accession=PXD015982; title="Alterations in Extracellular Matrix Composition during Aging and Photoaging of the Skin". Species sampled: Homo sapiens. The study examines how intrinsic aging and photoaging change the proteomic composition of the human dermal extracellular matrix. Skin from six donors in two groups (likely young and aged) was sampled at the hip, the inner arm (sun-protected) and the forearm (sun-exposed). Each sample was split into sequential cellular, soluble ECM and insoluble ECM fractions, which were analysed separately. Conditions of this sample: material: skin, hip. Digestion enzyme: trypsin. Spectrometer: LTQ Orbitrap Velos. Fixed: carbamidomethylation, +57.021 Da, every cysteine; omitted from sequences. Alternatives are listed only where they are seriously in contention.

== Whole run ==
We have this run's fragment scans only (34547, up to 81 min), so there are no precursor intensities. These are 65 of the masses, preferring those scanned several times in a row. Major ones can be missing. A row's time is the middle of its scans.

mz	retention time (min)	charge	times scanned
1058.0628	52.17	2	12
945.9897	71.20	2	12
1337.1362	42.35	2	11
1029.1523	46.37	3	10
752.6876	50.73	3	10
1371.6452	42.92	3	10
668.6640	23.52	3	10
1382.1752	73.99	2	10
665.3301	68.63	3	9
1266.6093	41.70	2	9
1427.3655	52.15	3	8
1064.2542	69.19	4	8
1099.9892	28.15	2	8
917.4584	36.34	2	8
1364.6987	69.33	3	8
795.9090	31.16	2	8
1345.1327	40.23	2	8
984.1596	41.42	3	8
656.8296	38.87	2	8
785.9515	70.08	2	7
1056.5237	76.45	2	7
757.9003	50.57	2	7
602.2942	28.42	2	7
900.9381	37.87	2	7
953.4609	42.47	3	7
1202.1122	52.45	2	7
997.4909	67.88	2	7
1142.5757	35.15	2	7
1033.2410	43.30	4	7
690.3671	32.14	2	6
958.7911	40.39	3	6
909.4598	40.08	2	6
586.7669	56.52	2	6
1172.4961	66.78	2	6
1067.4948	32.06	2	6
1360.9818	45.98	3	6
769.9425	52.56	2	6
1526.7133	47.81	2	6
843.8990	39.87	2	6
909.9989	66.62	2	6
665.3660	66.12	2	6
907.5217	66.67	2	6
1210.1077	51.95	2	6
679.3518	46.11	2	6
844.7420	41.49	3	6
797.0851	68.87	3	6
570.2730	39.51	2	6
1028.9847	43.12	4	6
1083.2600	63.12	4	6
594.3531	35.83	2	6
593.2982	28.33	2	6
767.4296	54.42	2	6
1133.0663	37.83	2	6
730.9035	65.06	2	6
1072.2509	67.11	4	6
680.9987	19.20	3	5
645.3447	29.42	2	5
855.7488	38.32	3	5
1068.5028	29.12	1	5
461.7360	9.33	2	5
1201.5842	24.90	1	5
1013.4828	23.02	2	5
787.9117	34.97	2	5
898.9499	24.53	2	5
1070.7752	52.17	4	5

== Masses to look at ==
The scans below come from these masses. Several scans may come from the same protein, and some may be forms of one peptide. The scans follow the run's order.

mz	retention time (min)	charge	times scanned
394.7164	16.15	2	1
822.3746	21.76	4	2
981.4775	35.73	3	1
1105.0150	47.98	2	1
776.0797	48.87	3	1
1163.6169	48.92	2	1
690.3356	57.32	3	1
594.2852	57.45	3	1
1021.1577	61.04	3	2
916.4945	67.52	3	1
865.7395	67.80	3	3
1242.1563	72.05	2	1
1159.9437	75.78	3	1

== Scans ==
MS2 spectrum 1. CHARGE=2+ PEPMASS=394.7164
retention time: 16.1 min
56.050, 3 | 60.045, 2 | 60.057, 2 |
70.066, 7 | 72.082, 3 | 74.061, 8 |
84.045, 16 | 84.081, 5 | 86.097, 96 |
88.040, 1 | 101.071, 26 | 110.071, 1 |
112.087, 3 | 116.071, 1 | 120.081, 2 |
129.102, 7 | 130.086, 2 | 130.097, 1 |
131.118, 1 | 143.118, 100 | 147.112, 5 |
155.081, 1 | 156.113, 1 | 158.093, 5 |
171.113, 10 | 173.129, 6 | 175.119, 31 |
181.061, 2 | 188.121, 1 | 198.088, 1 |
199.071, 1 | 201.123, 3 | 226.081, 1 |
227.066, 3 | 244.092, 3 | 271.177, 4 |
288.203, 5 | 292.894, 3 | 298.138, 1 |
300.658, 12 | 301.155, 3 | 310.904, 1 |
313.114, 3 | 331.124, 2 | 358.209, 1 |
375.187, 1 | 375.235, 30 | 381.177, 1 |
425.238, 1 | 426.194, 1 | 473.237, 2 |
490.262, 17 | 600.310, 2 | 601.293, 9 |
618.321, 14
Best hit: GLQDSIR
Match probability: 0.99
Protein: Desmoplakin (DSP, P15924)
Explained peaks:
- y1, 175.12
- y2, 288.20
- y3, 375.24
- y4, 490.26
- y5, 618.32
- b2, 171.11
- y1-NH3, 158.09
- y3-NH3, 358.21
- y4-NH3, 473.24
- y5-H2O, 600.31
- y5-NH3, 601.29
- y5-H2O++, 300.66
- a2, 143.12
- a3, 271.18
- int SI-CO, 173.13
- int SI, 201.12
- int QD, 244.09
- int QDS-H2O, 313.11
- int QDS, 331.12
- S immonium, 60.05
- Q-NH3 immonium, 84.05
- L/I immonium, 86.10
- D immonium, 88.04
- Q immonium, 101.07
- R-NH3 immonium, 112.09

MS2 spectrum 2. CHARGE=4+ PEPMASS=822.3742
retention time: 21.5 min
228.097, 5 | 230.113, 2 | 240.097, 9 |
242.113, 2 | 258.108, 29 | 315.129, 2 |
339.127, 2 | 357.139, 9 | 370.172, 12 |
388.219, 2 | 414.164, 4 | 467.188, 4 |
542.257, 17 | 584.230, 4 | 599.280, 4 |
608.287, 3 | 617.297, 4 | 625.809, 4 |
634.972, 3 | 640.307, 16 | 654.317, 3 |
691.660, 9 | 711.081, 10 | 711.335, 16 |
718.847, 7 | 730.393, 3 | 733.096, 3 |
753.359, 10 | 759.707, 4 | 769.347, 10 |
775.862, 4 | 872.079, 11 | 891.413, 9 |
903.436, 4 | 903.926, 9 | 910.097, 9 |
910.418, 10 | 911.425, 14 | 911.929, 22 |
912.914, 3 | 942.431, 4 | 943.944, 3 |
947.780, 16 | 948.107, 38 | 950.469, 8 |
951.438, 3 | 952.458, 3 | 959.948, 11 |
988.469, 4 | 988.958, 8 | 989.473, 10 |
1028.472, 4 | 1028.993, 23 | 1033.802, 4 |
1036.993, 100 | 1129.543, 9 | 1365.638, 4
Best hit: unknown

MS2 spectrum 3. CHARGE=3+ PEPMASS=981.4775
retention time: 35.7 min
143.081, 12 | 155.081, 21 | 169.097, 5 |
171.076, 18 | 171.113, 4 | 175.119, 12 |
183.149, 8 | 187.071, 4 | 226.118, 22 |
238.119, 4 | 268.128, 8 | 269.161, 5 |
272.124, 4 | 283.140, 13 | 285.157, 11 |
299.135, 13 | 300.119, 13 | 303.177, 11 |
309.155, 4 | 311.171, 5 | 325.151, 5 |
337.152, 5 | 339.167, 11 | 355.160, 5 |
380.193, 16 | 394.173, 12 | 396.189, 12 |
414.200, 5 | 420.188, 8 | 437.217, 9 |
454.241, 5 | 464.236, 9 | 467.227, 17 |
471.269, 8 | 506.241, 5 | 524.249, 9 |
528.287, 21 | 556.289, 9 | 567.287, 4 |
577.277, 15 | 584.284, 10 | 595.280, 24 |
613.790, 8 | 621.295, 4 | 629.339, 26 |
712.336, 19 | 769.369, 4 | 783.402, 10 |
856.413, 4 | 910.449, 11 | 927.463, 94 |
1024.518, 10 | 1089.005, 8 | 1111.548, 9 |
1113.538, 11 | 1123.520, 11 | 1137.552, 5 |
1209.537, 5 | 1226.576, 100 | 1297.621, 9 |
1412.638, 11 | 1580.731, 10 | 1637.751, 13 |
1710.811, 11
Best hit: SSVGAPVEVTHN[+0.9840]FQVDFVWKSTSFDR isolated at M+2
Match probability: 0.40
Other contenders: SSVGAPVEVTHNFQ[+0.9840]VDFVWKSTSFDR isolated at M+2 (prob. 0.10); something unlisted (prob. 0.50)
Protein: Regulator of nonsense transcripts 1 (UPF1, Q92900), if the peptide is right
Explained peaks, assuming the first:
- y1, 175.12
- y3, 437.22
- y4, 524.25
- y6, 712.34
- b10, 927.46
- y3-NH3, 420.19
- y4-H2O, 506.24

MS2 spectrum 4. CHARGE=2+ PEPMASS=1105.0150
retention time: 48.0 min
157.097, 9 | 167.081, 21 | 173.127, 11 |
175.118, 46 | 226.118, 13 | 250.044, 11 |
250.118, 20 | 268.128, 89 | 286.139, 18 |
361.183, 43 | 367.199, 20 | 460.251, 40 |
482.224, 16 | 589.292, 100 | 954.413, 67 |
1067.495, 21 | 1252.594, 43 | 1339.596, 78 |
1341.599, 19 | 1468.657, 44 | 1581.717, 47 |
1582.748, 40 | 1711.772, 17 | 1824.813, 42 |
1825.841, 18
Best hit: PSTVNELESGQISYDEVGER
Match probability: 0.99
Protein: Desmoplakin (DSP, P15924)
Explained peaks:
- y1, 175.12
- y3, 361.18
- y4, 460.25
- y5, 589.29
- y8, 954.41
- y9, 1067.50
- y11, 1252.59
- y12, 1339.60
- y13, 1468.66
- y14, 1581.72
- y16, 1824.81
- b3, 286.14
- b2-H2O, 167.08
- b3-H2O, 268.13
- b4-H2O, 367.20
- b5-NH3, 482.22
- a2, 157.10

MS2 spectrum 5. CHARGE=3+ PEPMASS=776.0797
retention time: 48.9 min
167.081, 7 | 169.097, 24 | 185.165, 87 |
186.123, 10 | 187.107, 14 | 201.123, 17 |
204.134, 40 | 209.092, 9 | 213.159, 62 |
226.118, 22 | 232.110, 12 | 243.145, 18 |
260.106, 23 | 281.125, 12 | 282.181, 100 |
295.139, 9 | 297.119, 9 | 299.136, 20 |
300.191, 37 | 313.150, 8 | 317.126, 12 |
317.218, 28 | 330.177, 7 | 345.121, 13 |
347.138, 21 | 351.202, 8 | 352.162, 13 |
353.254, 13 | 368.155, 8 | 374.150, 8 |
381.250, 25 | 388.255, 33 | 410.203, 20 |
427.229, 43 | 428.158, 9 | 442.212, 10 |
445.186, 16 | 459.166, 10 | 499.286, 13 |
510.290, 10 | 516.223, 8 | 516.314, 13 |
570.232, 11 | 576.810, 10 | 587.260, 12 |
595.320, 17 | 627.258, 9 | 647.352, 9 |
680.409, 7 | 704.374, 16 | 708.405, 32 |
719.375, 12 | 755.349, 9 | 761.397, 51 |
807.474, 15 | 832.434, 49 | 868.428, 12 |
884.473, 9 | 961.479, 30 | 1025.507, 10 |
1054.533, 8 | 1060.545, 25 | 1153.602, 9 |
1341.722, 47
Best hit: VLSVCPSNKPAIVEAGGMQALGK
Match probability: 0.99
Protein: Junction plakoglobin (JUP, P14923)
Explained peaks:
- y2, 204.13
- y3, 317.22
- y4, 388.26
- y5, 516.31
- y6, 647.35
- y7, 704.37
- y8, 761.40
- y9, 832.43
- y10, 961.48
- y11, 1060.55
- y14, 1341.72
- y18++, 884.47
- b2, 213.16
- b3, 300.19
- b11, 1153.60
- y2-H2O, 186.12
- y2-NH3, 187.11
- y5-NH3, 499.29
- b3-H2O, 282.18
- b4-H2O, 381.25
- a2, 185.17
- int PA, 169.10
- int LS, 201.12
- int VC-CO, 232.11
- int NK, 243.15
- int VC, 260.11
- int PSN-H2O, 281.13
- int PSN, 299.14
- int GMQ, 317.13
- int SNK, 330.18
- int CPS, 345.12
- int SVC, 347.14
- int GGMQ, 374.15
- int PSNK, 427.23
- int CPSN, 459.17
- int PAIVE, 510.29
- int PSNKPA, 595.32

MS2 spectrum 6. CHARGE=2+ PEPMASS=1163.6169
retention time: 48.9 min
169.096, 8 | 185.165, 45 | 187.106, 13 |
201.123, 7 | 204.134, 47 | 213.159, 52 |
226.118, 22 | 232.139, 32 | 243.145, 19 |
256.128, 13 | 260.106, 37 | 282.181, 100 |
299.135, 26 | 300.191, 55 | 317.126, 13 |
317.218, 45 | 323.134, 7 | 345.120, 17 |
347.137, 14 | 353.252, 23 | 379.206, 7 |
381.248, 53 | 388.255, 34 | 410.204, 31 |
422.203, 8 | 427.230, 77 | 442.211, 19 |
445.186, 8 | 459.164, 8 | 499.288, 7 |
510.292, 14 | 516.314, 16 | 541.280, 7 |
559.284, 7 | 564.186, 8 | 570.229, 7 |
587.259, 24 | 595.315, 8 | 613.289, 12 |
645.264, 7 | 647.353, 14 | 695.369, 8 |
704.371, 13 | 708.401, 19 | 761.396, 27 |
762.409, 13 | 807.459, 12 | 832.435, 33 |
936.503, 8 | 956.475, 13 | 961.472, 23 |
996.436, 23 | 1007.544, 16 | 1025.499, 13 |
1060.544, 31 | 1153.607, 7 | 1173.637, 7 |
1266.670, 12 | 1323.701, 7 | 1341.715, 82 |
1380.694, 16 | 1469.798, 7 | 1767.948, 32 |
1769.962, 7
Same neutral mass as scan 5, in a different charge state and at about the same time. Shared peaks include scan 5's y5, y6, y7, y8, y9, y10, y11 and y14.
Best hit: VLSVCPSNKPAIVEAGGMQALGK
Match probability: 0.99
Protein: Junction plakoglobin (JUP, P14923)
Explained peaks:
- y2, 204.13
- y3, 317.22
- y4, 388.26
- y5, 516.31
- y6, 647.35
- y7, 704.37
- y8, 761.40
- y9, 832.44
- y10, 961.47
- y11, 1060.54
- y12, 1173.64
- y14, 1341.72
- y15, 1469.80
- y18, 1767.95
- b2, 213.16
- b3, 300.19
- b5, 559.28
- b11, 1153.61
- y2-NH3, 187.11
- y5-NH3, 499.29
- y14-H2O, 1323.70
- b3-H2O, 282.18
- b4-H2O, 381.25
- b5-H2O, 541.28
- a2, 185.17
- int PA, 169.10
- int LS, 201.12
- int NK, 243.15
- int VC, 260.11
- int PSN, 299.14
- int GMQ, 317.13
- int CPS, 345.12
- int SVC, 347.14
- int PSNK, 427.23
- int CPSN, 459.16
- int PAIVE, 510.29
- int PSNKPA, 595.32

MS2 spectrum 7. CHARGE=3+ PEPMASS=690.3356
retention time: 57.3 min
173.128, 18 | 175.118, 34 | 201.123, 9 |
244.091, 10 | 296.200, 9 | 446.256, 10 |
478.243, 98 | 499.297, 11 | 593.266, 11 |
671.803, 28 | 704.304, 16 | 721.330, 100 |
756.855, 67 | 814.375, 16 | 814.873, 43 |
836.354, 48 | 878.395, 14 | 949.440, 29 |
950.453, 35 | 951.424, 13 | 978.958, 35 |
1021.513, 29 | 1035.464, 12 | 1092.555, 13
Best hit: not identified

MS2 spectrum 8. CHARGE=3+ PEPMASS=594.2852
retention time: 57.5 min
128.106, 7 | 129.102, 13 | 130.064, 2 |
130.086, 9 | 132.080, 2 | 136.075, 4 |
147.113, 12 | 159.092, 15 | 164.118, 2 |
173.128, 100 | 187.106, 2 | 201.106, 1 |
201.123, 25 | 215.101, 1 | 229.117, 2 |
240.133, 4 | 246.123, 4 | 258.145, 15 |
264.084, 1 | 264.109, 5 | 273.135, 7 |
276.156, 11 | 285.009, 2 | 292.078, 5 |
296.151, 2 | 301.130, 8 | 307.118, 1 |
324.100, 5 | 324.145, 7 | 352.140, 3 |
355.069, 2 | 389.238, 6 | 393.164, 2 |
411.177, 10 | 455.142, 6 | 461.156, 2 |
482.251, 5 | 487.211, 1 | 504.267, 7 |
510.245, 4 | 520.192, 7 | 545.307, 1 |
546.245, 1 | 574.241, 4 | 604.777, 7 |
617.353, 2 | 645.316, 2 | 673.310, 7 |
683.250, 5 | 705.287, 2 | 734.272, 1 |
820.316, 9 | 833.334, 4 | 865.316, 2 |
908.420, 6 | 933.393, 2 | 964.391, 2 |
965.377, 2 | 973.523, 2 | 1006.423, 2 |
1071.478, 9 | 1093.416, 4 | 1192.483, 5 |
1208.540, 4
Best hit: SLVSWHYCMIDIEK
Match probability: 0.99
Protein: Desmoplakin (DSP, P15924)
Explained peaks:
- y1, 147.11
- y2, 276.16
- y3, 389.24
- y4, 504.27
- y5, 617.35
- y7, 908.42
- y8, 1071.48
- y9, 1208.54
- y9++, 604.78
- b2, 201.12
- y1-H2O, 129.10
- y1-NH3, 130.09
- y2-H2O, 258.15
- a2, 173.13
- int VS, 187.11
- int ID, 229.12
- int CM-CO, 264.08
- int HY-CO, 273.14
- int CM, 292.08
- int WH-CO, 296.15
- int HY, 301.13
- int YC, 324.10
- int WH, 324.15
- int SWH-H2O, 393.16
- int SWH, 411.18
- int YCM, 455.14
- int WHY, 487.21
- int VSWH, 510.25
- int CMID, 520.19
- int SWHY, 574.24
- Y immonium, 136.08
- W immonium, 159.09

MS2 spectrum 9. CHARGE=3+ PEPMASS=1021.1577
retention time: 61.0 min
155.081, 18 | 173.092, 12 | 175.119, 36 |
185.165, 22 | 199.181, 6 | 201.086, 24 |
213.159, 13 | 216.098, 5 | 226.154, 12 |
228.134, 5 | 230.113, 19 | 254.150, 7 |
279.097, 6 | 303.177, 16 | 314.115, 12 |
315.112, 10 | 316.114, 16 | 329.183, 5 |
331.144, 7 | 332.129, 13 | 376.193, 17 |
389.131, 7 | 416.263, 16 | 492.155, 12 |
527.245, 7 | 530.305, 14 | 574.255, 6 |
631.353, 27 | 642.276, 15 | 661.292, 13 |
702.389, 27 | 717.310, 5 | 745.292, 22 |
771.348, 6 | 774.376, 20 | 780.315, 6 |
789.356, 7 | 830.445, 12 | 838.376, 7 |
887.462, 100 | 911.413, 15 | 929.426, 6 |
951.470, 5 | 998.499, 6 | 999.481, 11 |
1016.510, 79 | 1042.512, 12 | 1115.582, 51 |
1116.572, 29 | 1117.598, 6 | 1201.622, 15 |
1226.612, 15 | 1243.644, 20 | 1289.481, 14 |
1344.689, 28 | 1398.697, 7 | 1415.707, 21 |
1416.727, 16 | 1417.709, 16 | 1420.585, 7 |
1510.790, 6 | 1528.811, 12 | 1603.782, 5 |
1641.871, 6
Best hit: EAMCPGVSGEDSSLLLATQVEGQATNLQR
Match probability: 0.99
Protein: Junction plakoglobin (JUP, P14923)
Explained peaks:
- y1, 175.12
- y2, 303.18
- y3, 416.26
- y4, 530.31
- y5, 631.35
- y6, 702.39
- y7, 830.45
- y8, 887.46
- y9, 1016.51
- y10, 1115.58
- y11, 1243.64
- y12, 1344.69
- y13, 1415.71
- y14, 1528.81
- y15, 1641.87
- b2, 201.09
- b3, 332.13
- b4, 492.16
- b7, 745.29
- b14, 1420.59
- y9-H2O, 998.50
- y9-NH3, 999.48
- y11-NH3, 1226.61
- y13-NH3, 1398.70
- y14-H2O, 1510.79
- b3-H2O, 314.12
- b13-H2O, 1289.48
- a2, 173.09
- a7, 717.31
- int PG, 155.08
- int TN, 216.10
- int QV, 228.13
- int TQ, 230.11
- int PGV, 254.15
- int CPG, 315.11
- int TQV, 329.18
- int MCP, 389.13
- int PGVSGE, 527.25

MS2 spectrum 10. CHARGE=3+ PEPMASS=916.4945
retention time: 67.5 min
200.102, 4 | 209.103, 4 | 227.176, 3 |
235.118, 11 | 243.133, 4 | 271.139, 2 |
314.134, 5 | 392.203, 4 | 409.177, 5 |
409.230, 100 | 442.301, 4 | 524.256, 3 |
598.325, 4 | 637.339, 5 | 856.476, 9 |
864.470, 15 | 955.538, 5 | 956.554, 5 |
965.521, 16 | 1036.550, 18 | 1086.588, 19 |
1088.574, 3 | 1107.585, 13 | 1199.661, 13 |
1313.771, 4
Best hit: KLISPESTVMLLEAQAATGGIIDPHR
Match probability: 0.90
Protein: Desmoplakin (DSP, P15924)
Explained peaks:
- y3, 409.23
- y4, 524.26
- y5, 637.34
- y8, 864.47
- y9, 965.52
- y10, 1036.55
- y11, 1107.59
- b4, 442.30
- b8, 856.48
- b9, 955.54
- b10, 1086.59
- b11, 1199.66
- y3-NH3, 392.20
- int AQ, 200.10
- int LI, 227.18
- int PH, 235.12
- int LE, 243.13
- int AQA, 271.14
- int SPE, 314.13

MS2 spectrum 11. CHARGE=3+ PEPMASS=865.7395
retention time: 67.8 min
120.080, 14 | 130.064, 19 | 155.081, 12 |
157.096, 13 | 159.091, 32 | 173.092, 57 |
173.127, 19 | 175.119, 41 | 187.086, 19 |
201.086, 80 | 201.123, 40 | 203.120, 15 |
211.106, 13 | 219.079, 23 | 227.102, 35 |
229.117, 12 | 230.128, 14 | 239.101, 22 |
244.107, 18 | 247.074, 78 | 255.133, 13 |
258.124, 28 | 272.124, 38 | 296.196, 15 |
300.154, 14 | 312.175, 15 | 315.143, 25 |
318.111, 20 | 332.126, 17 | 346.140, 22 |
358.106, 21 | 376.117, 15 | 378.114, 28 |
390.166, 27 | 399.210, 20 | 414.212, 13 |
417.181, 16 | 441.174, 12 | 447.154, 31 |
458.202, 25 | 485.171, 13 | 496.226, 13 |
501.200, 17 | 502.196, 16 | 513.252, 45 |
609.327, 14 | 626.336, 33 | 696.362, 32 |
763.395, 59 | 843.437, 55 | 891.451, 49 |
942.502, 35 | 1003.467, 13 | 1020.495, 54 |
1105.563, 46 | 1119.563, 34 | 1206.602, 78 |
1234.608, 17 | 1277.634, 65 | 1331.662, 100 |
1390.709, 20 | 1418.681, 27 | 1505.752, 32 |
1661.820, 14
Best hit: AEMDMVAWGVDLASVEQHINSHR
Match probability: 0.99
Protein: Desmoplakin (DSP, P15924)
Explained peaks:
- y1, 175.12
- y2, 312.18
- y3, 399.21
- y4, 513.25
- y5, 626.34
- y6, 763.40
- y7, 891.45
- y8, 1020.50
- y9, 1119.56
- y10, 1206.60
- y11, 1277.63
- y12, 1390.71
- y13, 1505.75
- y15, 1661.82
- b2, 201.09
- b3, 332.13
- b4, 447.15
- y4-NH3, 496.23
- y8-NH3, 1003.47
- a2, 173.09
- int GV, 157.10
- int MD-CO, 219.08
- int DL, 229.12
- int AW-CO, 230.13
- int WG, 244.11
- int MD, 247.07
- int AW, 258.12
- int GVD, 272.12
- int DLA, 300.15
- int AWG, 315.14
- int DMV, 346.14
- int EMD-H2O, 358.11
- int EMD, 376.12
- int MDM, 378.11
- int VAWG, 414.21
- int DMVA, 417.18
- int WGVD, 458.20
- W immonium, 159.09
Probable second peptide in the scan: ISLSPEYVFSVSTFR [z=2] - b2 201.12, y6 696.36, y7 843.44, y8 942.50, y9 1105.56, y10 1234.61, y11 1331.66

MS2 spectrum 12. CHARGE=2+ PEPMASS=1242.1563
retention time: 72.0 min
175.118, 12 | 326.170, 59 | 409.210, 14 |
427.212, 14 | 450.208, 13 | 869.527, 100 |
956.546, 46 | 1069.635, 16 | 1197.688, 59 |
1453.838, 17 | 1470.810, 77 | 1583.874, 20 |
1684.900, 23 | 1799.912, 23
Best hit: VTASDPLDTLGSEGALSPGGVASLLR
Match probability: 0.90
Protein: Complement C4-A (C4A, P0C0L4) (or a close relative)
Explained peaks:
- y1, 175.12
- y9, 869.53
- y10, 956.55
- y11, 1069.64
- y13, 1197.69
- y16, 1470.81
- y17, 1583.87
- y18, 1684.90
- int DPL, 326.17

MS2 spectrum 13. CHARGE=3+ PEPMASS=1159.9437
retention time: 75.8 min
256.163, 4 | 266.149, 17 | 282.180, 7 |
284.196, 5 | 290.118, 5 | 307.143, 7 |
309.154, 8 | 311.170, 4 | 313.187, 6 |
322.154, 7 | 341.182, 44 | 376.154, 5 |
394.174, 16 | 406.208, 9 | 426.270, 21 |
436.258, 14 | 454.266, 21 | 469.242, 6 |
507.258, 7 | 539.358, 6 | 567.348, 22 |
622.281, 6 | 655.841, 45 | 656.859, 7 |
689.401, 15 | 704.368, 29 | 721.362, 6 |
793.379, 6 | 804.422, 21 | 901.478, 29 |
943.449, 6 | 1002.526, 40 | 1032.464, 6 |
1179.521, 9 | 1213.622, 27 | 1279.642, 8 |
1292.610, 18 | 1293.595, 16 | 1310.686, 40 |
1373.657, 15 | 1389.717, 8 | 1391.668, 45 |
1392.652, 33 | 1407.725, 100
Best hit: WYVTGPGGVDM[+15.9949]LVPSVGLIIPPPNPLAVDLSCK
Match probability: 0.90
Protein: Desmoplakin (DSP, P15924)
Explained peaks:
- y2, 307.14
- y3, 394.17
- y4, 507.26
- y5, 622.28
- y6, 721.36
- y9, 1002.53
- y11, 1213.62
- y12, 1310.69
- y12++, 655.84
- y13, 1407.73
- y13++, 704.37
- b10, 1032.46
- b11, 1179.52
- b12, 1292.61
- b13, 1391.67
- y2-NH3, 290.12
- y13-H2O, 1389.72
- b13-H2O, 1373.66
- a2, 322.15
- int PLA, 282.18
- int GLI, 284.20
- int PPN, 309.15
- int PGGV, 311.17
- int PSVG, 341.18
- int DM[+15.9949]L, 376.15
- int PPPN, 406.21
- int PSVGL, 454.27
- int PSVGLI, 567.35

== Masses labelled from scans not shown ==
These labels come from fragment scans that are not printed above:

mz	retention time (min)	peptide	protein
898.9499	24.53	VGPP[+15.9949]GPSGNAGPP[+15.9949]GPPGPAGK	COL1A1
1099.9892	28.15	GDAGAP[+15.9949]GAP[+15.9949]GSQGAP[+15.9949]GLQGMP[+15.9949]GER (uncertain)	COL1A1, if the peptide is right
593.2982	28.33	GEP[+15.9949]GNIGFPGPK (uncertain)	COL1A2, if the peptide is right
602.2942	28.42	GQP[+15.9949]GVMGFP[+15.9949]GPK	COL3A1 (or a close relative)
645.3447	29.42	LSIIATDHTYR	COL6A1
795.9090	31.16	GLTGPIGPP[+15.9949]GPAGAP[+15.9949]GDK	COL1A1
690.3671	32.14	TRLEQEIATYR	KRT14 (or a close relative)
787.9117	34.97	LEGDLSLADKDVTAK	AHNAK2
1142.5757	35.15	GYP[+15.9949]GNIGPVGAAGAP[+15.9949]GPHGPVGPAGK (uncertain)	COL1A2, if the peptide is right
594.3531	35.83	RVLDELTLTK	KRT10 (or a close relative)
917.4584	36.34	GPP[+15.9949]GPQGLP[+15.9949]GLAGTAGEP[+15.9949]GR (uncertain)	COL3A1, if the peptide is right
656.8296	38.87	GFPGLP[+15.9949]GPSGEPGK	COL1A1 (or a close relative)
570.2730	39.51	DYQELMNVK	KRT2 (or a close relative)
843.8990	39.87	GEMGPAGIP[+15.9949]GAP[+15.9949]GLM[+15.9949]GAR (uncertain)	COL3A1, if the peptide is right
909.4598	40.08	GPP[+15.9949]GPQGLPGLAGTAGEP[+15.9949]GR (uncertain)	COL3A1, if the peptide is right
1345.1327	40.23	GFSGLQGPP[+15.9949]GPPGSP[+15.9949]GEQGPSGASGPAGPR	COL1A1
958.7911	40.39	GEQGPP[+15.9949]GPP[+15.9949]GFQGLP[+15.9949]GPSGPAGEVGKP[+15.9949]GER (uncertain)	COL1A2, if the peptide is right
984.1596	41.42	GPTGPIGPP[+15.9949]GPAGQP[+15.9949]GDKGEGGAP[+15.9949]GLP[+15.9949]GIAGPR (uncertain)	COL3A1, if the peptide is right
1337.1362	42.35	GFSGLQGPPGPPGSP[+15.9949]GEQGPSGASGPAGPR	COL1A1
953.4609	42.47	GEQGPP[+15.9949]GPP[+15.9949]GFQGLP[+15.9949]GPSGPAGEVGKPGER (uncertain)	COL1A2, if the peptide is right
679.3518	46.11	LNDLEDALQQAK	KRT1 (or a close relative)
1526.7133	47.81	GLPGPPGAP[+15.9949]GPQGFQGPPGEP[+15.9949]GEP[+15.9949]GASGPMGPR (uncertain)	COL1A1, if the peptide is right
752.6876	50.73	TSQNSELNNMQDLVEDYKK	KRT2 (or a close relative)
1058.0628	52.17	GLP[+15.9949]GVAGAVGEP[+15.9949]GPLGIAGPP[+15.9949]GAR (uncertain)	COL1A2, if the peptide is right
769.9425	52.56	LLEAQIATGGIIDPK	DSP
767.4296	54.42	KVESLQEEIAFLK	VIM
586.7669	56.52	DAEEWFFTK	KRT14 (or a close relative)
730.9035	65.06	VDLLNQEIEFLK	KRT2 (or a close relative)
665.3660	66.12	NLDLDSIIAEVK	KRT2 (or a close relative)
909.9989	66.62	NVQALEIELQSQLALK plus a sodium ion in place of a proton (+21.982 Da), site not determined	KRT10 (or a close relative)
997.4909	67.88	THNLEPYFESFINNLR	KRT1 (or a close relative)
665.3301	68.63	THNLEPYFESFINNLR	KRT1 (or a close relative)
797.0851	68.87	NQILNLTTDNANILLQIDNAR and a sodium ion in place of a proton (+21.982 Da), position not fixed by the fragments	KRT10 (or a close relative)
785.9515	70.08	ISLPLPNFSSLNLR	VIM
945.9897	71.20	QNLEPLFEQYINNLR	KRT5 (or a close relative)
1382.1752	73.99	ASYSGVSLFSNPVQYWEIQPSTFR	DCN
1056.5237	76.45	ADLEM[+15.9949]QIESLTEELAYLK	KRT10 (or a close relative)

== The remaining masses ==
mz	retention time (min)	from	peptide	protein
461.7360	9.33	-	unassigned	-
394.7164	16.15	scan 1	GLQDSIR	DSP
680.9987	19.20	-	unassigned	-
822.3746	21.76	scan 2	unassigned	-
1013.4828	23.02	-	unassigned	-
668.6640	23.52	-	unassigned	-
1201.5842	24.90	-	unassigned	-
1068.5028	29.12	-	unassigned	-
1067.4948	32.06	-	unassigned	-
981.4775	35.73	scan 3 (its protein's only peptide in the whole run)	SSVGAPVEVTHN[+0.9840]FQVDFVWKSTSFDR isolated at M+2 (only a guess)	UPF1, if the peptide is right (rests on one peptide)
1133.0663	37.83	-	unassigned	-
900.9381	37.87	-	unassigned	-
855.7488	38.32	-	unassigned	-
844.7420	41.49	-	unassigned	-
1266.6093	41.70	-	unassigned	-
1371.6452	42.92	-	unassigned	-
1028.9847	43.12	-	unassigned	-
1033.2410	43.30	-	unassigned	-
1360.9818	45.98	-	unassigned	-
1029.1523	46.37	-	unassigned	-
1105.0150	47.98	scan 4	PSTVNELESGQISYDEVGER	DSP
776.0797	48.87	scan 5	VLSVCPSNKPAIVEAGGMQALGK	JUP
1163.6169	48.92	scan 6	VLSVCPSNKPAIVEAGGMQALGK	JUP
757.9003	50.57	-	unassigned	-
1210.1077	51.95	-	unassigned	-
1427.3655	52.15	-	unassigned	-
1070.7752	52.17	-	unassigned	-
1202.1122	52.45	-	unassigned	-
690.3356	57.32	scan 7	unassigned	-
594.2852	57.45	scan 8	SLVSWHYCMIDIEK	DSP
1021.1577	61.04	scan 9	EAMCPGVSGEDSSLLLATQVEGQATNLQR	JUP
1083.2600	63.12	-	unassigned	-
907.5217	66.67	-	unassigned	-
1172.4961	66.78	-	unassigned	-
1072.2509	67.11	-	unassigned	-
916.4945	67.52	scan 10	KLISPESTVMLLEAQAATGGIIDPHR	DSP
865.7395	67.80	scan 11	AEMDMVAWGVDLASVEQHINSHR	DSP
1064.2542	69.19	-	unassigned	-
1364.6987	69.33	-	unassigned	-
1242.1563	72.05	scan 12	VTASDPLDTLGSEGALSPGGVASLLR	C4A (or a close relative)
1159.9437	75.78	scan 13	WYVTGPGGVDM[+15.9949]LVPSVGLIIPPPNPLAVDLSCK	DSP

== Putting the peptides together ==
- Scans 1, 4, 8, 10, 11 and 13: 6 peptides of Desmoplakin (DSP, P15924). These scans cover residues 200-222, 394-400, 493-525, 546-559, 2038-2063 and 2230-2249 of its 2871 residues.
- Scans 5, 6 and 9: 2 peptides of Junction plakoglobin (JUP, P14923). These scans cover residues 87-115 and 337-359 of its 745 residues.